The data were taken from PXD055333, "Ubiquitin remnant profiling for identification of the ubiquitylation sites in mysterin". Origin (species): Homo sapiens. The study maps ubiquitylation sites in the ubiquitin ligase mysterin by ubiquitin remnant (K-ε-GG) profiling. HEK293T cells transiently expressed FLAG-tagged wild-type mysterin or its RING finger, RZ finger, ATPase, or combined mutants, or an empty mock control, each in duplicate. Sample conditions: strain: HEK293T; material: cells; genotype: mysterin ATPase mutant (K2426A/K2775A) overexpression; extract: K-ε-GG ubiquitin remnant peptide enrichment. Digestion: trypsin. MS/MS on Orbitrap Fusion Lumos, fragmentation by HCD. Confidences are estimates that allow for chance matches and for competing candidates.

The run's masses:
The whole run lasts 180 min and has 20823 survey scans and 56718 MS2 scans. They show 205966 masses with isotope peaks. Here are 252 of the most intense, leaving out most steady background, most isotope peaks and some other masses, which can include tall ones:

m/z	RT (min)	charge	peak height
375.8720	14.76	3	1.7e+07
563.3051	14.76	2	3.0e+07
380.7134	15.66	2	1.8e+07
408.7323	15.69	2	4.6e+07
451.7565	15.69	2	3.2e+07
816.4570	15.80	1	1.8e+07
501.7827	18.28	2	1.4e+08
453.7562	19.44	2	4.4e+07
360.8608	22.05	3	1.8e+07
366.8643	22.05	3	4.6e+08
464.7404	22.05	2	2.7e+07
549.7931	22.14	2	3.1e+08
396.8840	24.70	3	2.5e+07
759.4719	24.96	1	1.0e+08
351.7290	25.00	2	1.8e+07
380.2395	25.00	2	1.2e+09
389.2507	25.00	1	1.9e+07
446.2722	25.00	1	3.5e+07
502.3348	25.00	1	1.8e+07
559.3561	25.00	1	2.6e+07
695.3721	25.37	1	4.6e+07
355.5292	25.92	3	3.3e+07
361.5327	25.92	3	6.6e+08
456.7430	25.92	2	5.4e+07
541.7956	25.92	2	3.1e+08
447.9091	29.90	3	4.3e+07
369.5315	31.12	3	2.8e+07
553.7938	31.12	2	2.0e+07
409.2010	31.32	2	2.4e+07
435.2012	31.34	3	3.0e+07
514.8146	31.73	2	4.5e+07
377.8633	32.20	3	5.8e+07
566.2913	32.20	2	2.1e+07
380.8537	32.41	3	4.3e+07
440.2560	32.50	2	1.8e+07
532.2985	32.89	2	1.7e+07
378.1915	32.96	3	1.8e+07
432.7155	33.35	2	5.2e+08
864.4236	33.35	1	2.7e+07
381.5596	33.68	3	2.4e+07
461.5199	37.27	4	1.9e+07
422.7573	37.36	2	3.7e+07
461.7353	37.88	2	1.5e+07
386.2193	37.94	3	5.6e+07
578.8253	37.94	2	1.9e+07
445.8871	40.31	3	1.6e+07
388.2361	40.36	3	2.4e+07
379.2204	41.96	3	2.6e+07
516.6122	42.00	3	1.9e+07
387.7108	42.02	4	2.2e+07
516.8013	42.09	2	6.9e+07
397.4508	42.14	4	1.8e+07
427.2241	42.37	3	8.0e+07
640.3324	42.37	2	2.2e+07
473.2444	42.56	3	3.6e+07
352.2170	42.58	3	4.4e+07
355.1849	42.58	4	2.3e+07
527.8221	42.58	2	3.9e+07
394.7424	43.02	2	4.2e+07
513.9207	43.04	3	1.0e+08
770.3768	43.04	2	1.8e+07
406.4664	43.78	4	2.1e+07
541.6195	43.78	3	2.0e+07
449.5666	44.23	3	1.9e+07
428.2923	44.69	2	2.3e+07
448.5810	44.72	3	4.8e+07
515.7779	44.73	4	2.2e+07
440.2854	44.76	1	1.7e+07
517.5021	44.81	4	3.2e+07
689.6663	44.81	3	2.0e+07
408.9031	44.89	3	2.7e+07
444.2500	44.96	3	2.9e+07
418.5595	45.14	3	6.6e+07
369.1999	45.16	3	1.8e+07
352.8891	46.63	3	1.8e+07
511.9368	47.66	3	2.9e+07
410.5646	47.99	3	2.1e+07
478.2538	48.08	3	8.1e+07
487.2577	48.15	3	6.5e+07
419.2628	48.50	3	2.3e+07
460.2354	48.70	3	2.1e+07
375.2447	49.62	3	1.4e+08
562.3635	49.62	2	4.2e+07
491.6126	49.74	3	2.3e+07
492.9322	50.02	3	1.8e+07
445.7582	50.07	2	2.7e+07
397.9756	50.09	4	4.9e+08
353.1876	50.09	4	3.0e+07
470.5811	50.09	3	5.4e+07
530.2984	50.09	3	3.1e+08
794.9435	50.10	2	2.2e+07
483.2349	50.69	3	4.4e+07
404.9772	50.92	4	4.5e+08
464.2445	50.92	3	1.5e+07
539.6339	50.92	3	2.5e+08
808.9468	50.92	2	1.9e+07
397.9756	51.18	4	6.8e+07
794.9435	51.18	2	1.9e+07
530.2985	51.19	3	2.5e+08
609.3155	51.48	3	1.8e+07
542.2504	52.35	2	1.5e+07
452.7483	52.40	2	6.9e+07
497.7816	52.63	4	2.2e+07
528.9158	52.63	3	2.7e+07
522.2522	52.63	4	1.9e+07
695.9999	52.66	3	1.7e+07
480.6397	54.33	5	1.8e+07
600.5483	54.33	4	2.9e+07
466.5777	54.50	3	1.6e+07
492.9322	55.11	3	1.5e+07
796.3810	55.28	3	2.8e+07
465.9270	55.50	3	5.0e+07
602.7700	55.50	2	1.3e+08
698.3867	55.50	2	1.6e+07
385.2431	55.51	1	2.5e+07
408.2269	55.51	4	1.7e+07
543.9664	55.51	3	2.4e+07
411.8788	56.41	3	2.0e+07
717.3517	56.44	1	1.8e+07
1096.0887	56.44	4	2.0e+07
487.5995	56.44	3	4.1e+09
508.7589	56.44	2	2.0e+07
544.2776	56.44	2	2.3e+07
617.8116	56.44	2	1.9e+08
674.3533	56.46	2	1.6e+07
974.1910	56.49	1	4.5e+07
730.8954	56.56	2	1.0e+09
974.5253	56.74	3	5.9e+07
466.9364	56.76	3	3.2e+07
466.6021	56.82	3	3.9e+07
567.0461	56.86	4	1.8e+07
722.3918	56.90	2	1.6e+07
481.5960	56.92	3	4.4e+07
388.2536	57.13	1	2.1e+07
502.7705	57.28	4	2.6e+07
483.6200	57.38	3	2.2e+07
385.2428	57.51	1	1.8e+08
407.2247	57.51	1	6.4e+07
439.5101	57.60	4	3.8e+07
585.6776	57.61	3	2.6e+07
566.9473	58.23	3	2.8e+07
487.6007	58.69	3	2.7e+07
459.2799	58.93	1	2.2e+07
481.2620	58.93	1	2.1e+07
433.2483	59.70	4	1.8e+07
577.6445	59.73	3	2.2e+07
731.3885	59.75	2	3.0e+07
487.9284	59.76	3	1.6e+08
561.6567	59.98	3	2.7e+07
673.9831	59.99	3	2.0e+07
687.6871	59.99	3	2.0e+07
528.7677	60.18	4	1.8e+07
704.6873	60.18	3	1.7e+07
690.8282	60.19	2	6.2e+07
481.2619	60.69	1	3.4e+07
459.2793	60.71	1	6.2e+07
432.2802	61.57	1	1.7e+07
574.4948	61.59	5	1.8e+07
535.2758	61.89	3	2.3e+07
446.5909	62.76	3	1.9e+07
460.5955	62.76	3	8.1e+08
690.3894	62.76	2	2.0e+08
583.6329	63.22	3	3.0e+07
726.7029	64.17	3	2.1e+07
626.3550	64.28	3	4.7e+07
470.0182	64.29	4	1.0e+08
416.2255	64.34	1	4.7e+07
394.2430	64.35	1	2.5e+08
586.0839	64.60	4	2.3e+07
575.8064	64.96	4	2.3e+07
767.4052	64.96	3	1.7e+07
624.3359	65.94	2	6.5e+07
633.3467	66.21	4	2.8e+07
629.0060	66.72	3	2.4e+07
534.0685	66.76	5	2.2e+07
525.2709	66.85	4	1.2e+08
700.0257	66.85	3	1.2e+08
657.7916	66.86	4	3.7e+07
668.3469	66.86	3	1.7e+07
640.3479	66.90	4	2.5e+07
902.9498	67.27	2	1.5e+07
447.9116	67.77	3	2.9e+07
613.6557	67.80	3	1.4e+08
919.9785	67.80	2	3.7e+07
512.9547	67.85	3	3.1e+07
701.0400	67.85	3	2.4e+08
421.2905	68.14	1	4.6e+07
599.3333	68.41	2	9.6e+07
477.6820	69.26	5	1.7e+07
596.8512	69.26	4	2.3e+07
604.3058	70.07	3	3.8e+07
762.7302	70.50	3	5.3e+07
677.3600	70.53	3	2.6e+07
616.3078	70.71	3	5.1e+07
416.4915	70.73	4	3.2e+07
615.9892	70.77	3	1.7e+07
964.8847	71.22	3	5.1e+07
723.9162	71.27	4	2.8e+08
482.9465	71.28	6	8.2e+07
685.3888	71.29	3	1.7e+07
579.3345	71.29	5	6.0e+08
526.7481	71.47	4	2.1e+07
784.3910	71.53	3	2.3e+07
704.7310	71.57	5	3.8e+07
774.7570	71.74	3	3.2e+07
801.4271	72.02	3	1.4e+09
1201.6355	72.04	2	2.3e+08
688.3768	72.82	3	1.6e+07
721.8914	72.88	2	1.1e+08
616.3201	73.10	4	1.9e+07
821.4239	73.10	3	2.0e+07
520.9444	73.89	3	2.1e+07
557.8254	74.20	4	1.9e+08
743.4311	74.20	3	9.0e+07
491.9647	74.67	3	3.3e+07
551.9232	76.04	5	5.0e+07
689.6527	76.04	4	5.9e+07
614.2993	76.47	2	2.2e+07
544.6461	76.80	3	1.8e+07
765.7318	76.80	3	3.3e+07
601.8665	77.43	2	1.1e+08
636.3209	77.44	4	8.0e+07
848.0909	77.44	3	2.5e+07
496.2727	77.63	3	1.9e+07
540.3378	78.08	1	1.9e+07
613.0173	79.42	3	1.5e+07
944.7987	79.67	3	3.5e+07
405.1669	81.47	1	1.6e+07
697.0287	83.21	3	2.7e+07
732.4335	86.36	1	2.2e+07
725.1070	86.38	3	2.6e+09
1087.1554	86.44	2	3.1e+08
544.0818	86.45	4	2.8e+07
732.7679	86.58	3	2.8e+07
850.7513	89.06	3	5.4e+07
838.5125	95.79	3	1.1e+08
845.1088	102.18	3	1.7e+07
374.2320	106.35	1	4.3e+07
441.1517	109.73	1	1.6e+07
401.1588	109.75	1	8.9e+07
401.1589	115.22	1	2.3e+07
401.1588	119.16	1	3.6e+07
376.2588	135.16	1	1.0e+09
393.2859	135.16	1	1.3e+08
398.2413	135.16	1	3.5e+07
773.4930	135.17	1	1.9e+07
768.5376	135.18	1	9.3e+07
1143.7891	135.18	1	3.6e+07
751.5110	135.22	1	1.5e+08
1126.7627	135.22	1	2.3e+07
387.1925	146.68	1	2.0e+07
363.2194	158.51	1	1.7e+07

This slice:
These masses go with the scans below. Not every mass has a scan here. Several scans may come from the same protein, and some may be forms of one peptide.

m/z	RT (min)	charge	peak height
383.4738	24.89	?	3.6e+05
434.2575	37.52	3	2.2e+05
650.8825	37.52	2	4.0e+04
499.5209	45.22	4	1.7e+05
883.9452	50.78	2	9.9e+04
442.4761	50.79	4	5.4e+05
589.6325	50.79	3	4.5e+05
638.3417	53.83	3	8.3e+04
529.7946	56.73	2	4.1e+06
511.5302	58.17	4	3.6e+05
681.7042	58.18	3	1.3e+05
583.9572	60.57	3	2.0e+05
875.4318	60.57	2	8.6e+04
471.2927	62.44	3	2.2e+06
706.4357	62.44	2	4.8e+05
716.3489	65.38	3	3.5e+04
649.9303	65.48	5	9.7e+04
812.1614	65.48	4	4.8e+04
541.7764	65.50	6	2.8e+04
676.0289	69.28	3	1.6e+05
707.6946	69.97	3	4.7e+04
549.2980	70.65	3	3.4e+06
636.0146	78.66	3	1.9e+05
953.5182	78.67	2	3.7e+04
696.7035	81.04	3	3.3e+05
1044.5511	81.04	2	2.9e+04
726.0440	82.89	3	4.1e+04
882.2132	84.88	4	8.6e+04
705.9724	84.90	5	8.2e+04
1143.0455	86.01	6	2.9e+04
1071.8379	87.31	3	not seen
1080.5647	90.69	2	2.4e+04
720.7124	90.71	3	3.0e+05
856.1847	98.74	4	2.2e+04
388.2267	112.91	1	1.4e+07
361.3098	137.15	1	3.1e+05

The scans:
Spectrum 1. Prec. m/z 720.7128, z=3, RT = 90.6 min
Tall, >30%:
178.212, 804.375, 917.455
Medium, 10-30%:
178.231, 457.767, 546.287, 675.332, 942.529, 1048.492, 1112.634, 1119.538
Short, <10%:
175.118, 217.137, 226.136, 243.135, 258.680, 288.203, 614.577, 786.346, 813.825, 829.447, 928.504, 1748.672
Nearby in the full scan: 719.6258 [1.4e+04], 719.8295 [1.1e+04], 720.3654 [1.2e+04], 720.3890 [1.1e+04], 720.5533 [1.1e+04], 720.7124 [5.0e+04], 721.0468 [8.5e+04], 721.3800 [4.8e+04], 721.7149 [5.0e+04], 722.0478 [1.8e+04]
Leading candidate: IGISK(+114.04)SELVAMLEEEELR
Assignment confidence: high, 99%
Could also be: none
Protein: ADP-ribosylation factor-like protein 1 (ARL1, P40616)
Assigned peaks: 804.38 is y6+, 917.46 is y7+, 1048.49 is y8+, 1119.54 is y9+, 675.33 is y5+, 942.53 is b8+, 1112.63 is b10+, 546.29 is y4+, 829.45 is b7+, 288.20 is y2+, 243.14 is int(EL), 175.12 is y1+

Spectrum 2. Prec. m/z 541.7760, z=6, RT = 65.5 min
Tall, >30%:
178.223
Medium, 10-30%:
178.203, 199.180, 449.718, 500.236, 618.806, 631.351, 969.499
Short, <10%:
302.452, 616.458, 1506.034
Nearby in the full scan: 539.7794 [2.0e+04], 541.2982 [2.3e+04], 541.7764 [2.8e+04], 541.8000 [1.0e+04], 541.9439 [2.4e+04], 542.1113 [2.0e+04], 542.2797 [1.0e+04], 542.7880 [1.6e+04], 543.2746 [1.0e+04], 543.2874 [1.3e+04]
Leading candidate: ALSDHHIYLEGTLLK(+114.04)PNMVTPGHAC(+57.02)TQK
Assignment confidence: low, 60%
Could also be: none of these [low, 40%]
Protein: Fructose-bisphosphate aldolase A (ALDOA, P04075), if the peptide is right
Assigned peaks: 500.24 is y9++, 449.72 is y8++, 618.81 is b11++

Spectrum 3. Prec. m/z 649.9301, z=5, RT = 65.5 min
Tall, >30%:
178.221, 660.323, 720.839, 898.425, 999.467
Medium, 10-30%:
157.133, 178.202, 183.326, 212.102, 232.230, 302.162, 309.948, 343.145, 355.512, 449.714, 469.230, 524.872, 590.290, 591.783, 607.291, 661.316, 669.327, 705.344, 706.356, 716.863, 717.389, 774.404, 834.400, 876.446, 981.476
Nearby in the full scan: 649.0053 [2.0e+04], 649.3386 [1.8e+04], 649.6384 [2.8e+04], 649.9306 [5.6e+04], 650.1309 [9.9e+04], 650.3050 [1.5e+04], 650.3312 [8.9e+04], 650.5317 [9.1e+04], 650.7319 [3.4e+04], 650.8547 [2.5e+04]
Leading candidate: ALSDHHIYLEGTLLK(+114.04)PNMVTPGHAC(+57.02)TQK
Assignment confidence: fairly high, 90%
Could also be: none
Protein: Fructose-bisphosphate aldolase A (ALDOA, P04075)
Assigned peaks: 898.43 is y8+, 660.32 is b12-H2O++, 720.84 is y13++, 999.47 is y9+, 157.13 is a2+, 661.32 is b6+, 716.86 is b13-H2O++, 590.29 is b10++, 343.15 is int(PNM), 449.71 is y8++, 469.23 is b8++, 669.33 is b12++, 212.10 is int(PN), 774.40 is b7+, 981.48 is y9-H2O+, 607.29 is y5+

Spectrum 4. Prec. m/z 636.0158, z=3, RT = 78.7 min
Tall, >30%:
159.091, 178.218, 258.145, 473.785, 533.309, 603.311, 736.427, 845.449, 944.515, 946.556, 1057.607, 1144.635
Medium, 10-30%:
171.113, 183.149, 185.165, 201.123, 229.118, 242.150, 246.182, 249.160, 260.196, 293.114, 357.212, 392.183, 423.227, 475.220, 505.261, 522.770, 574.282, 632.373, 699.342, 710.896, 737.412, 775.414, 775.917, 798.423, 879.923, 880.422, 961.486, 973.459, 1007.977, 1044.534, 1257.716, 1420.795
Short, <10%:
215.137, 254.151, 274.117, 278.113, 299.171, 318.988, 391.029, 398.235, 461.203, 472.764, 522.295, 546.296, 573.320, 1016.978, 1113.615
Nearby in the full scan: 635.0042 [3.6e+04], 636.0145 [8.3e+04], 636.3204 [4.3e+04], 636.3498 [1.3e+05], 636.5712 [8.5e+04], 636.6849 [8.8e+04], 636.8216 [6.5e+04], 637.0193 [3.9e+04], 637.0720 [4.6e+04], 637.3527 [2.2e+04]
Leading candidate: SGIVEYLSLVK(+114.04)GGQDVK
Assignment confidence: high, 99%
Could also be: none
Protein: DNA primase small subunit (PRIM1, P49642)
Assigned peaks: 603.31 is y6+, 845.45 is y7+, 1144.64 is y10+, 944.52 is y8+, 258.15 is b3+, 1057.61 is y9+, 392.18 is int(VEY), 710.90 is y12++, 246.18 is y2+, 357.21 is b4+, 775.92 is y13++ 13C, 1257.72 is y11+, 423.23 is y7++, 775.41 is y13++, 1420.80 is y12+, 546.30 is y5+, 472.76 is y8++

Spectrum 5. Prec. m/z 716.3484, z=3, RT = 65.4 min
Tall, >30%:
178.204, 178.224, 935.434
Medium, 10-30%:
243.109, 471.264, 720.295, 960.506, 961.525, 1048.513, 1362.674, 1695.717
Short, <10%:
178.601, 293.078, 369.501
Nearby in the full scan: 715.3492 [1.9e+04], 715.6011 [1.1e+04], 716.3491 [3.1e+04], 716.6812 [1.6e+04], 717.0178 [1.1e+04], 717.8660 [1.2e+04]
Leading candidate: NQAAEASIWQIGSGEGMK(+114.04)R
Assignment confidence: low, 60%
Could also be: none of these [low, 40%]
Protein: Kinase suppressor of Ras 1 (KSR1, Q8IVT5), if the peptide is right
Assigned peaks: 935.43 is y8+, 1048.51 is y9+, 1362.67 is y11+, 243.11 is b2+

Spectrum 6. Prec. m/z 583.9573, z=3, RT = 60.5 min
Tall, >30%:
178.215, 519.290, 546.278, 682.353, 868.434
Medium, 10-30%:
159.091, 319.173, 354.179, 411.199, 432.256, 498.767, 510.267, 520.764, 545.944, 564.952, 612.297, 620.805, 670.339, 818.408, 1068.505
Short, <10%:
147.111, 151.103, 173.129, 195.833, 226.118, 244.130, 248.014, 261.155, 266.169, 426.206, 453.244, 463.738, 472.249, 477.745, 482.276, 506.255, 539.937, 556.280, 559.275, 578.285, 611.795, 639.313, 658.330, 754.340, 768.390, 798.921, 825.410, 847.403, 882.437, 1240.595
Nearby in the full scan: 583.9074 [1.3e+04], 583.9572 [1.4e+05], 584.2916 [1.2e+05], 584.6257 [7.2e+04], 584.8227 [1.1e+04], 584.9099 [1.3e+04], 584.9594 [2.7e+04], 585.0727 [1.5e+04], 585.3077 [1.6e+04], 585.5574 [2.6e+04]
Leading candidate: (-17.03)-QGK(+114.04)VEDKWYSLSGR
Assignment confidence: high, 99%
Could also be: none
Protein: Toll-interacting protein (TOLLIP, Q9H0E2)
Assigned peaks: 519.29 is y5+, 682.35 is y6+, 868.43 is y7+, 432.26 is y4+, 159.09 is imm. W, 319.17 is y3+, 670.34 is y11++, 620.81 is y10++, 411.20 is b3+, 498.77 is y8++, 510.27 is b4+, 612.30 is y10-NH3++, 1068.51 is b8+, 611.80 is y10-H2O++, 556.28 is y9++, 882.44 is b7+, 482.28 is a4+, 754.34 is b6+, 1240.60 is y10+, 578.29 is prec-NH3+++, 639.31 is b5+, 244.13 is int(DK), 426.21 is y7-NH3++

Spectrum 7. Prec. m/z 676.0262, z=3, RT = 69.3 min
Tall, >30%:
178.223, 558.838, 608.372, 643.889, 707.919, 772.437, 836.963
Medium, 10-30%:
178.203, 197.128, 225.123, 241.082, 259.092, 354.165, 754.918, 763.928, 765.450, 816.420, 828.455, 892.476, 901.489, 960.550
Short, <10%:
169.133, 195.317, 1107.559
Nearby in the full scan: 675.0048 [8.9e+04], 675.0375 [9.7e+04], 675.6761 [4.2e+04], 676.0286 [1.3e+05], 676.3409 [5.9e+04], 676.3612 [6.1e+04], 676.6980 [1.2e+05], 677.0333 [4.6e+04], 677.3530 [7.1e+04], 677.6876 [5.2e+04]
Leading candidate: (-17.03)-QLEEEQAVRPK(+114.04)YLLGR
Assignment confidence: high, 99%
Could also be: none
Protein: G2/mitotic-specific cyclin-B1 (CCNB1, P14635)
Assigned peaks: 707.92 is y11++, 643.89 is y10++, 772.44 is y12++, 836.96 is y13++, 558.84 is y8++, 608.37 is y9++, 197.13 is a2+, 828.46 is y13-NH3++, 960.55 is y7+, 763.93 is y12-NH3++, 259.09 is int(EE), 354.17 is b3+, 241.08 is int(EE-H2O), 892.48 is y14-H2O++, 901.49 is y14++, 225.12 is b2+

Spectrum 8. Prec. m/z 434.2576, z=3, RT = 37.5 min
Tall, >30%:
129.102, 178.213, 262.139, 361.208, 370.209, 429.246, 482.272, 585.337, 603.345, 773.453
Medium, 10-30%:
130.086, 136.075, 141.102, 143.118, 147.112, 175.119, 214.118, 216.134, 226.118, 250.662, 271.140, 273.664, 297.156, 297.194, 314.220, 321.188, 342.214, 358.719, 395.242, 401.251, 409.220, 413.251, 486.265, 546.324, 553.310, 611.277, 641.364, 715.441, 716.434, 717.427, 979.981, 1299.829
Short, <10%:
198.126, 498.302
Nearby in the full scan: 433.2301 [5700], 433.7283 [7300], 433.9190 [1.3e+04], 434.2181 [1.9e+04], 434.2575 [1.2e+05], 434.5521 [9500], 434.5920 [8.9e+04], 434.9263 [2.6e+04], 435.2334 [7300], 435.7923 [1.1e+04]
Leading candidate: SKGGVVGIK(+114.04)VDK
Assignment confidence: high, 99%
Could also be: none
Protein: Fructose-bisphosphate aldolase A (ALDOA, P04075)
Assigned peaks: 129.10 is y1-H2O+, 603.35 is y4+, 773.45 is y6+, 429.25 is b5+, 262.14 is y2+, 585.34 is b7+, 361.21 is y3+, 214.12 is int(GGV), 342.21 is int(KGGV), 147.11 is y1+, 716.43 is y5+, 130.09 is y1-NH3+, 401.25 is a5+, 413.25 is int(GIK(+114.04)), 216.13 is b2+, 358.72 is y5++, 198.13 is b2-H2O+

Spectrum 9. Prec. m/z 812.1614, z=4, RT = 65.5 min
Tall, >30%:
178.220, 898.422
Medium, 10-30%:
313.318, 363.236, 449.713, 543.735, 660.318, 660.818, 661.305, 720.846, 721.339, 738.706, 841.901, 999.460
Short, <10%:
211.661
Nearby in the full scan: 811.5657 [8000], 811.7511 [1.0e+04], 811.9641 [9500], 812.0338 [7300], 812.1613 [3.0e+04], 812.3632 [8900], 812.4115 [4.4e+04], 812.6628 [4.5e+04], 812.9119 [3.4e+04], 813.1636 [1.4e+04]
The same neutral mass as scan 3, at another charge and at about the same time. Recurring here: scan 3's b6+, y8+, y8++, y9+ and y13++.
Leading candidate: ALSDHHIYLEGTLLK(+114.04)PNMVTPGHAC(+57.02)TQK
Assignment confidence: low, 60%
Could also be: none of these [low, 40%]
Protein: Fructose-bisphosphate aldolase A (ALDOA, P04075), if the peptide is right
Assigned peaks: 898.42 is y8+, 720.85 is y13++, 999.46 is y9+, 449.71 is y8++, 660.32 is b12-H2O++, 661.31 is b6+, 841.90 is y14++

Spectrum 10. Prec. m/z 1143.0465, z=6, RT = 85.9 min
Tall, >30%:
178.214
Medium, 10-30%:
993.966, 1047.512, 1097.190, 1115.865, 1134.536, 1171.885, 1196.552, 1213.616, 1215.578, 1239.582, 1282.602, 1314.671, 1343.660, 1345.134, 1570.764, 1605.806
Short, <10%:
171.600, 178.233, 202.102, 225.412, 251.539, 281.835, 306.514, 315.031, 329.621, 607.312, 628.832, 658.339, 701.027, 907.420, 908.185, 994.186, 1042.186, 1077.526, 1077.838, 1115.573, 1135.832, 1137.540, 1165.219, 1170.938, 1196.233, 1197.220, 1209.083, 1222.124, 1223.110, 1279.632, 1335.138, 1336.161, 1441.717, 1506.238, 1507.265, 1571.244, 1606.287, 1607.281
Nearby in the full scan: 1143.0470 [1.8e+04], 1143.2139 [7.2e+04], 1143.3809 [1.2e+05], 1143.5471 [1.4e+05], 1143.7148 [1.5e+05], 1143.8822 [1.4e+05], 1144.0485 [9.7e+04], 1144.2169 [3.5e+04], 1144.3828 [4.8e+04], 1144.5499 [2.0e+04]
Leading candidate: unassigned

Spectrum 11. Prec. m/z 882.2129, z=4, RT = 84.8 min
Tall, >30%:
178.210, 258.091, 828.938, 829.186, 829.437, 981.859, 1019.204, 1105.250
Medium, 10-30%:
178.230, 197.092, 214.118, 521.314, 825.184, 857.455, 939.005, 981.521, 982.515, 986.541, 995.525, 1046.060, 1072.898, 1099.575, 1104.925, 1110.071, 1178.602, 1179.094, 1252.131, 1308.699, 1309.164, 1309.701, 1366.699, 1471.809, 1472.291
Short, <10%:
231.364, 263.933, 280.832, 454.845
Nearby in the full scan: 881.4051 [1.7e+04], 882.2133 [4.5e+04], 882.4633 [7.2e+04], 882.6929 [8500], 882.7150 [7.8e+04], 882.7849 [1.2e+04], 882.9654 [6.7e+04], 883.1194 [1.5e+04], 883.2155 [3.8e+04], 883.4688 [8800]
Leading candidate: VNPC(+57.02)IGGVILFHETLYQK(+114.04)ADDGRPFPQVIK
Assignment confidence: fairly high, 85%
Could also be: VNPC(+57.02)IGGVILFHETLYQKADDGRPFPQVIK(+114.04) [very low, 5%]
The site of the modification is ambiguous.
Protein: Fructose-bisphosphate aldolase A (ALDOA, P04075)
Assigned peaks (top candidate): 829.19 is y28++++ 13C, 829.44 is y28++++ 13C2, 1105.25 is y28+++ 13C, 981.86 is y25+++ 13C, 828.94 is y28++++, 1019.20 is y26+++, 1179.09 is y19++ 13C, 1104.93 is y28+++, 214.12 is b2+, 981.52 is y25+++, 1252.13 is y20++, 521.31 is y9++, 1471.81 is y25++, 197.09 is b2-NH3+, 1110.07 is y18++, 1178.60 is y19++, 1308.70 is y21++

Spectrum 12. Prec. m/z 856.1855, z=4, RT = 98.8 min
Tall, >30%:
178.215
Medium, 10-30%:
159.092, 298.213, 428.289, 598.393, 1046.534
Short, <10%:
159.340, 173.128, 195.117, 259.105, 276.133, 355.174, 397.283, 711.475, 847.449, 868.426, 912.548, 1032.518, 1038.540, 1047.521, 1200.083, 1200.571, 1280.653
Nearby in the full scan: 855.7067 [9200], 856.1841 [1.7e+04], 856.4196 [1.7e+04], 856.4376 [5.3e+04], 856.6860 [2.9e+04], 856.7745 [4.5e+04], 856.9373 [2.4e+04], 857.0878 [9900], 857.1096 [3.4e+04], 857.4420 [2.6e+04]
Leading candidate: AILVVFANK(+114.04)QDMEQAMTSSEMANSLGLPALK
Assignment confidence: low, 60%
Could also be: none of these [low, 40%]
Protein: ADP-ribosylation factor-like protein 1 (ARL1, P40616), if the peptide is right
Assigned peaks: 598.39 is y6+, 298.21 is b3+, 1046.53 is b18++, 428.29 is y4+, 912.55 is y9+, 711.48 is y7+, 397.28 is b4+

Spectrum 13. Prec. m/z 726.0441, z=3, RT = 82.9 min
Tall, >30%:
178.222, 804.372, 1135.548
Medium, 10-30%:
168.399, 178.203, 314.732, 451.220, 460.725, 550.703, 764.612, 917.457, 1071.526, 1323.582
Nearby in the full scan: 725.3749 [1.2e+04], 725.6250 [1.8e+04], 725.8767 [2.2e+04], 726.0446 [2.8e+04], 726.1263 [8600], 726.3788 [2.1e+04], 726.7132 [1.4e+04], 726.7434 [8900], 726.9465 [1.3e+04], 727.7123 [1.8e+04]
Compared with scan 1, this peptide measures about 15.99 Da heavier. Shared peaks include that scan's y6+ and y7+. Shifted by that mass: scan 1's y9+ to 1135.55.
Leading candidate: IGISK(+114.04)SELVAM(+15.99)LEEEELR
Assignment confidence: low, 60%
Could also be: none of these [low, 40%]
Protein: ADP-ribosylation factor-like protein 1 (ARL1, P40616), if the peptide is right
Assigned peaks: 804.37 is y6+, 1135.55 is y9+, 917.46 is y7+, 1071.53 is y9-CH4SO+

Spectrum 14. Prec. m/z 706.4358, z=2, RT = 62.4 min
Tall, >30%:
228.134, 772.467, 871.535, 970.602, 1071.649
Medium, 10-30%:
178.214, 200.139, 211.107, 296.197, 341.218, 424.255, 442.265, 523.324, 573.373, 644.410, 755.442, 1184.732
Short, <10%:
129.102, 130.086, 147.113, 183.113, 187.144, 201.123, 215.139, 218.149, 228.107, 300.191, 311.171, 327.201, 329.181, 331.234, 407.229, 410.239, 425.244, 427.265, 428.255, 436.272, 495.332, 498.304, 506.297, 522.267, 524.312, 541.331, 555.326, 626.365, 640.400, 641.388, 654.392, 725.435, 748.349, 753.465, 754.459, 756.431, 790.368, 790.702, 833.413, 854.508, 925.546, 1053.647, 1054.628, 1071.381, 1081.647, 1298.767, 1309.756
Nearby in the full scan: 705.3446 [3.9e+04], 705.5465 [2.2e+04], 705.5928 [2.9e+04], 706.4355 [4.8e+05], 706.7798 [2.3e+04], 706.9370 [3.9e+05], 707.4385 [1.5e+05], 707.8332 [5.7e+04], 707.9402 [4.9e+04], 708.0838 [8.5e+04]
Leading candidate: LNITVVQAK(+114.04)LAK
Assignment confidence: high, 99%
Could also be: none
Protein: Toll-interacting protein (TOLLIP, Q9H0E2)
Assigned peaks: 1071.65 is y9+, 228.13 is b2+, 871.54 is y7+, 970.60 is y8+, 772.47 is y6+, 1184.73 is y10+, 644.41 is y5+, 424.26 is b4-H2O+, 341.22 is b3+, 200.14 is a2+, 523.32 is b5-H2O+, 573.37 is y4+, 442.27 is b4+, 755.44 is y6-NH3+, 211.11 is b2-NH3+, 311.17 is int(NIT-H2O), 541.33 is b5+, 425.24 is b4-NH3+, 331.23 is y3+, 215.14 is int(IT), 218.15 is y2+, 427.27 is int(AK(+114.04)L), 329.18 is int(NIT), 1054.63 is y9-NH3+, 147.11 is y1+, 854.51 is y7-NH3+, 201.12 is y2-NH3+, 498.30 is int(AK(+114.04)LA), 1298.77 is y11+, 640.40 is b6+, 1053.65 is y9-H2O+, 524.31 is b5-NH3+, 129.10 is y1-H2O+, 436.27 is y7++, 555.33 is int(QAK(+114.04)L), 130.09 is y1-NH3+, 187.14 is int(IT-CO), 327.20 is int(VVQ), 300.19 is int(TVV)

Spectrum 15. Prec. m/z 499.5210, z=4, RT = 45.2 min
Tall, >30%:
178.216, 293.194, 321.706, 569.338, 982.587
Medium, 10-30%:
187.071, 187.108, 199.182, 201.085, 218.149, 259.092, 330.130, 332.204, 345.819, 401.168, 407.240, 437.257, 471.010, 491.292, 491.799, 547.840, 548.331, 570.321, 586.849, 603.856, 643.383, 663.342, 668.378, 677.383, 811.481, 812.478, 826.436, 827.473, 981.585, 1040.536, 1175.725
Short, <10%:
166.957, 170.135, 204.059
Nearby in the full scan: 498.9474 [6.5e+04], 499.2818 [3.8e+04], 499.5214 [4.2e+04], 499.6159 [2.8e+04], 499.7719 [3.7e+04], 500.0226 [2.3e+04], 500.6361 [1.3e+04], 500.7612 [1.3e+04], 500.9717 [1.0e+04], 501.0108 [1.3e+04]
Leading candidate: RASK(+114.04)IGEVDVEQHTLAK
Assignment confidence: fairly high, 90%
Could also be: none
Protein: G2/mitotic-specific cyclin-B1 (CCNB1, P14635)
Assigned peaks: 569.34 is y5+, 826.44 is y7+, 1040.54 is y9+, 663.34 is y12++, 218.15 is y2+

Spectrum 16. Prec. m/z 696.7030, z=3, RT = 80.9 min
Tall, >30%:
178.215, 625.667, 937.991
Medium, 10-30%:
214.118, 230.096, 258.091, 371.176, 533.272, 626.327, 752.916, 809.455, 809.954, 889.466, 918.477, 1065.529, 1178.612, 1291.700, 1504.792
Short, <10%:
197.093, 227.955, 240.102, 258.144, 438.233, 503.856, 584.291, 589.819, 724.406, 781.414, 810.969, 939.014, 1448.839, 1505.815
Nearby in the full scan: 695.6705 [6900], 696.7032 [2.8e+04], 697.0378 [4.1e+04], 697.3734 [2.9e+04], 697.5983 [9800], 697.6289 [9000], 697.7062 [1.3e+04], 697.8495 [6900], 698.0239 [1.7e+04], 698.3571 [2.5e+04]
Relative to scan 11, the neutral mass is about 1437.74 Da lighter. The peaks in common include that scan's b2+. Shifted by that mass, divided by the ion's charge: that scan's y20++ to 533.27 (y8++ here), y21++ to 589.82 (y9++ here), y28+++ to 625.67 (y16+++ here).
Leading candidate: VNPC(+57.02)IGGVILFHETLYQK
Assignment confidence: high, 99%
Could also be: none
Protein: Fructose-bisphosphate aldolase A (ALDOA, P04075)
Assigned peaks: 625.67 is y16+++, 937.99 is y16++, 258.09 is int(PC(+57.02)), 752.92 is y13++, 809.95 is y14++ 13C, 1178.61 is y9+, 918.48 is y7+, 1504.79 is y13+, 1065.53 is y8+, 214.12 is b2+, 809.46 is y14++, 889.47 is y15++, 1291.70 is y10+, 230.10 is int(PC(+57.02)-CO), 371.18 is int(PC(+57.02)I), 533.27 is y8++, 781.41 is y6+, 724.41 is y12++, 584.29 is b5+, 258.14 is y2-NH3+, 197.09 is b2-NH3+, 589.82 is y9++, 438.23 is y3+

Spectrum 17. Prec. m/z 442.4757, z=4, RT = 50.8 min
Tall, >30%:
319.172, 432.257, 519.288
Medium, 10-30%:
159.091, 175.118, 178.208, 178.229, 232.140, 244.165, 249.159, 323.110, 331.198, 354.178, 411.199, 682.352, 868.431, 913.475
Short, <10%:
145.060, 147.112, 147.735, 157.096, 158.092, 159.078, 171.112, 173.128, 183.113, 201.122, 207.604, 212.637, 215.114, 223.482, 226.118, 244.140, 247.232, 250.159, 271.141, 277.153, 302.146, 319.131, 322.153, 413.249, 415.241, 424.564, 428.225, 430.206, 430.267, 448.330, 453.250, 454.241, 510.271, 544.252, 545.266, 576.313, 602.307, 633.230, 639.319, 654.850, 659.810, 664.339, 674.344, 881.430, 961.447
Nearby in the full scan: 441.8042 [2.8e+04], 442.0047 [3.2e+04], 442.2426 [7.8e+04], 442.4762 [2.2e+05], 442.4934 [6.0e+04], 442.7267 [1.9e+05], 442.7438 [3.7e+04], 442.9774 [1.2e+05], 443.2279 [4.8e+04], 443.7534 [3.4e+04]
Against scan 6, the neutral mass is about 17.02 Da heavier. Shared peaks include that scan's y3+, y4+, y5+, y6+ and y7+. Shifted by that mass: that scan's b3+ to 428.23.
Leading candidate: QGK(+114.04)VEDKWYSLSGR
Assignment confidence: fairly high, 95%
Could also be: QGKVEDK(+114.04)WYSLSGR [very low, 5%]
The site of the modification is ambiguous.
Protein: Toll-interacting protein (TOLLIP, Q9H0E2)
Assigned peaks (top candidate): 319.17 is y3+, 519.29 is y5+, 432.26 is y4+, 682.35 is y6+, 159.09 is imm. W, 175.12 is y1+, 868.43 is y7+, 232.14 is y2+, 411.20 is b3-NH3+, 302.15 is y3-NH3+, 158.09 is a2+, 201.12 is int(SL), 510.27 is b4-NH3+, 215.11 is y2-NH3+, 664.34 is y6-H2O+, 659.81 is b10-NH3++, 173.13 is int(SL-CO), 428.23 is b3+, 430.21 is int(DKW), 183.11 is int(SL-H2O), 145.06 is int(SG)

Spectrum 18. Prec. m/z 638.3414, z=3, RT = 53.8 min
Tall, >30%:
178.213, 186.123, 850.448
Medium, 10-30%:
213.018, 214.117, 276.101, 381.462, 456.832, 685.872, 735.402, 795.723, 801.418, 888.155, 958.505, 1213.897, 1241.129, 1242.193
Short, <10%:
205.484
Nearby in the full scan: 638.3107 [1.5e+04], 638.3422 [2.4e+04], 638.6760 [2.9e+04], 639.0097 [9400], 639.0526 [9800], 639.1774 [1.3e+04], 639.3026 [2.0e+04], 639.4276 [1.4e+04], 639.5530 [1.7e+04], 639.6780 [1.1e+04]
Leading candidate: NVVMVNQGLTK(+114.04)HMTVK
Assignment confidence: medium, 80%
Could also be: NVVMVNQGLTKHMTVK(+114.04) [very low, 5%]
The site of the modification is ambiguous.
Protein: G2/mitotic-specific cyclin-B1 (CCNB1, P14635)
Assigned peaks (top candidate): 186.12 is a2+, 850.45 is y14++, 685.87 is y11++, 735.40 is y12++, 214.12 is b2+, 958.51 is y7+

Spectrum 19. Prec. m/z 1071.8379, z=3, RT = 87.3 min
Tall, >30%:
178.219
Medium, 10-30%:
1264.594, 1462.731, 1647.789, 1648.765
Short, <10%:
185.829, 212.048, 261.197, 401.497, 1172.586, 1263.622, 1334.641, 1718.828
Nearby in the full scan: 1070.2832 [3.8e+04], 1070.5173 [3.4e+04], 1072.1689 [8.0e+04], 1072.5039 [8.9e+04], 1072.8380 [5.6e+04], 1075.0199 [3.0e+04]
Leading candidate: EC(+57.02)VTFAADEPVYIAGQQAFFNYSTSK(+114.04)R
Assignment confidence: low, 60%
Could also be: none of these [low, 40%]
Protein: Heterogeneous nuclear ribonucleoprotein L-like (HNRNPLL, Q8WVV9), if the peptide is right
Assigned peaks: 1647.79 is y13+, 1462.73 is y11+, 1263.62 is y9+, 1334.64 is y10+, 1718.83 is y14+

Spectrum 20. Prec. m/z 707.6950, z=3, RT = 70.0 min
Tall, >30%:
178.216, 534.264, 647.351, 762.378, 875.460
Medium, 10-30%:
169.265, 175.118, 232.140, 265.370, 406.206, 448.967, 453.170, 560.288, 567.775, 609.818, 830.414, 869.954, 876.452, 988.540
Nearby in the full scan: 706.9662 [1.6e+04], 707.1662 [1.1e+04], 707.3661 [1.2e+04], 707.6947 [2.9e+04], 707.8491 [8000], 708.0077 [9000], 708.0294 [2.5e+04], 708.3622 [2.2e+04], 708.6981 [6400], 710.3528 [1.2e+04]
Leading candidate: (-17.03)-QGLTK(+114.04)DAHNALLDIQSSGR
Assignment confidence: high, 99%
Could also be: none
Protein: Eukaryotic translation initiation factor 3 subunit C-like protein (EIF3CL, B5ME19) (or a close relative)
Assigned peaks: 875.46 is y8+, 762.38 is y7+, 534.26 is y5+, 647.35 is y6+, 406.21 is y4+, 869.95 is y15++, 988.54 is y9+, 232.14 is y2+, 175.12 is y1+

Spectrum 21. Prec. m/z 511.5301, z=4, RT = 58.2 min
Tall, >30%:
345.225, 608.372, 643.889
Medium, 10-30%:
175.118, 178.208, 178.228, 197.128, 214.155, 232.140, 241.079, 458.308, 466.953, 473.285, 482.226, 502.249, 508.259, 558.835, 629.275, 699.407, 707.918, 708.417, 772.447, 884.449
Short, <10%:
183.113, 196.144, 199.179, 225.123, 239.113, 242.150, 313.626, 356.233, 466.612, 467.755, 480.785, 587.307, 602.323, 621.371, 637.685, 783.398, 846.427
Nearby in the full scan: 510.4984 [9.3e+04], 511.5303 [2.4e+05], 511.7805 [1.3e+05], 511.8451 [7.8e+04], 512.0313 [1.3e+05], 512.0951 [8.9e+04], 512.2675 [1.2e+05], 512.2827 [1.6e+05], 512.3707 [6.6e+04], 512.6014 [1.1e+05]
Relative to scan 7, the neutral mass is about 17.03 Da heavier. The peaks in common include scan 7's y8++, y9++, y10++ and y11++. Shifted by that mass: that scan's b2+ to 242.15.
Leading candidate: QLEEEQAVRPK(+114.04)YLLGR
Assignment confidence: high, 99%
Could also be: none
Protein: G2/mitotic-specific cyclin-B1 (CCNB1, P14635)
Assigned peaks: 643.89 is y10++, 608.37 is y9++, 345.23 is y3+, 708.42 is y11++ 13C, 699.41 is y11-NH3++, 707.92 is y11++, 558.84 is y8++, 458.31 is y4+, 482.23 is b4-H2O+, 232.14 is y2+, 175.12 is y1+, 214.16 is a2+, 629.28 is b5+, 480.79 is y7++, 225.12 is b2-NH3+, 242.15 is b2+, 621.37 is y5+

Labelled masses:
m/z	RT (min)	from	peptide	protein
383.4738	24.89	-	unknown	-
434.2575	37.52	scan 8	SKGGVVGIK(+114.04)VDK	ALDOA
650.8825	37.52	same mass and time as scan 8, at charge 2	SKGGVVGIK(+114.04)VDK	ALDOA
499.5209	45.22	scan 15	RASK(+114.04)IGEVDVEQHTLAK	CCNB1
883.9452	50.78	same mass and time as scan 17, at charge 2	QGK(+114.04)VEDKWYSLSGR (site uncertain)	TOLLIP
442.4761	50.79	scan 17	QGK(+114.04)VEDKWYSLSGR (site uncertain)	TOLLIP
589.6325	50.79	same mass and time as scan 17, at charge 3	QGK(+114.04)VEDKWYSLSGR (site uncertain)	TOLLIP
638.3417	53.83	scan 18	NVVMVNQGLTK(+114.04)HMTVK (site uncertain)	CCNB1
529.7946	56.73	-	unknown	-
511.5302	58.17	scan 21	QLEEEQAVRPK(+114.04)YLLGR	CCNB1
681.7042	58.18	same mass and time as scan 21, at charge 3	QLEEEQAVRPK(+114.04)YLLGR	CCNB1
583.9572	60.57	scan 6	(-17.03)-QGK(+114.04)VEDKWYSLSGR	TOLLIP
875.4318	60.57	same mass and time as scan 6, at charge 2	(-17.03)-QGK(+114.04)VEDKWYSLSGR	TOLLIP
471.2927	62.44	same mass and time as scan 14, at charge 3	LNITVVQAK(+114.04)LAK	TOLLIP
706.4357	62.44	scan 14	LNITVVQAK(+114.04)LAK	TOLLIP
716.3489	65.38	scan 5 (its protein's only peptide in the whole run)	NQAAEASIWQIGSGEGMK(+114.04)R (uncertain)	KSR1, if the peptide is right (rests on one peptide)
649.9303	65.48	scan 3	ALSDHHIYLEGTLLK(+114.04)PNMVTPGHAC(+57.02)TQK	ALDOA
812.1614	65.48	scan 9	ALSDHHIYLEGTLLK(+114.04)PNMVTPGHAC(+57.02)TQK (uncertain)	ALDOA, if the peptide is right
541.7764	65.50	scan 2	ALSDHHIYLEGTLLK(+114.04)PNMVTPGHAC(+57.02)TQK (uncertain)	ALDOA, if the peptide is right
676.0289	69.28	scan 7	(-17.03)-QLEEEQAVRPK(+114.04)YLLGR	CCNB1
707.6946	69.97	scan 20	(-17.03)-QGLTK(+114.04)DAHNALLDIQSSGR	EIF3CL (or a close relative)
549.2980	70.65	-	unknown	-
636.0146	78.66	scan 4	SGIVEYLSLVK(+114.04)GGQDVK	PRIM1
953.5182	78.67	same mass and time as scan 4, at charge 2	SGIVEYLSLVK(+114.04)GGQDVK	PRIM1
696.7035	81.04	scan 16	VNPC(+57.02)IGGVILFHETLYQK	ALDOA
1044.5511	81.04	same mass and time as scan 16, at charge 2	VNPC(+57.02)IGGVILFHETLYQK	ALDOA
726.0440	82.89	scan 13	IGISK(+114.04)SELVAM(+15.99)LEEEELR (uncertain)	ARL1, if the peptide is right
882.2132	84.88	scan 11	VNPC(+57.02)IGGVILFHETLYQK(+114.04)ADDGRPFPQVIK (site uncertain)	ALDOA
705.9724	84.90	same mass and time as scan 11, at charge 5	VNPC(+57.02)IGGVILFHETLYQK(+114.04)ADDGRPFPQVIK (site uncertain)	ALDOA
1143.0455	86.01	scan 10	unknown	-
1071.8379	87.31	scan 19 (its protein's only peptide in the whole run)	EC(+57.02)VTFAADEPVYIAGQQAFFNYSTSK(+114.04)R (uncertain)	HNRNPLL, if the peptide is right (rests on one peptide)
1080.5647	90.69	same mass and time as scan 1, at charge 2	IGISK(+114.04)SELVAMLEEEELR	ARL1
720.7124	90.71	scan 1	IGISK(+114.04)SELVAMLEEEELR	ARL1
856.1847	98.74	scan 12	AILVVFANK(+114.04)QDMEQAMTSSEMANSLGLPALK (uncertain)	ARL1, if the peptide is right
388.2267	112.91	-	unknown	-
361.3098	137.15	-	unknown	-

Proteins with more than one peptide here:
- Scans 3, 8, 11 and 16: 4 peptides of Fructose-bisphosphate aldolase A (ALDOA, P04075). These scans cover residues 70-111 and 216-243 of its 364 residues. Scans 2 and 9 may belong here too.
- Scans 6, 14 and 17: 2 peptides of Toll-interacting protein (TOLLIP, Q9H0E2). These scans cover residues 55-66 and 144-157 of its 274 residues.
- Scans 7, 15, 18 and 21: 3 peptides of G2/mitotic-specific cyclin-B1 (CCNB1, P14635). These scans cover residues 180-195, 308-324 and 386-401 of its 433 residues.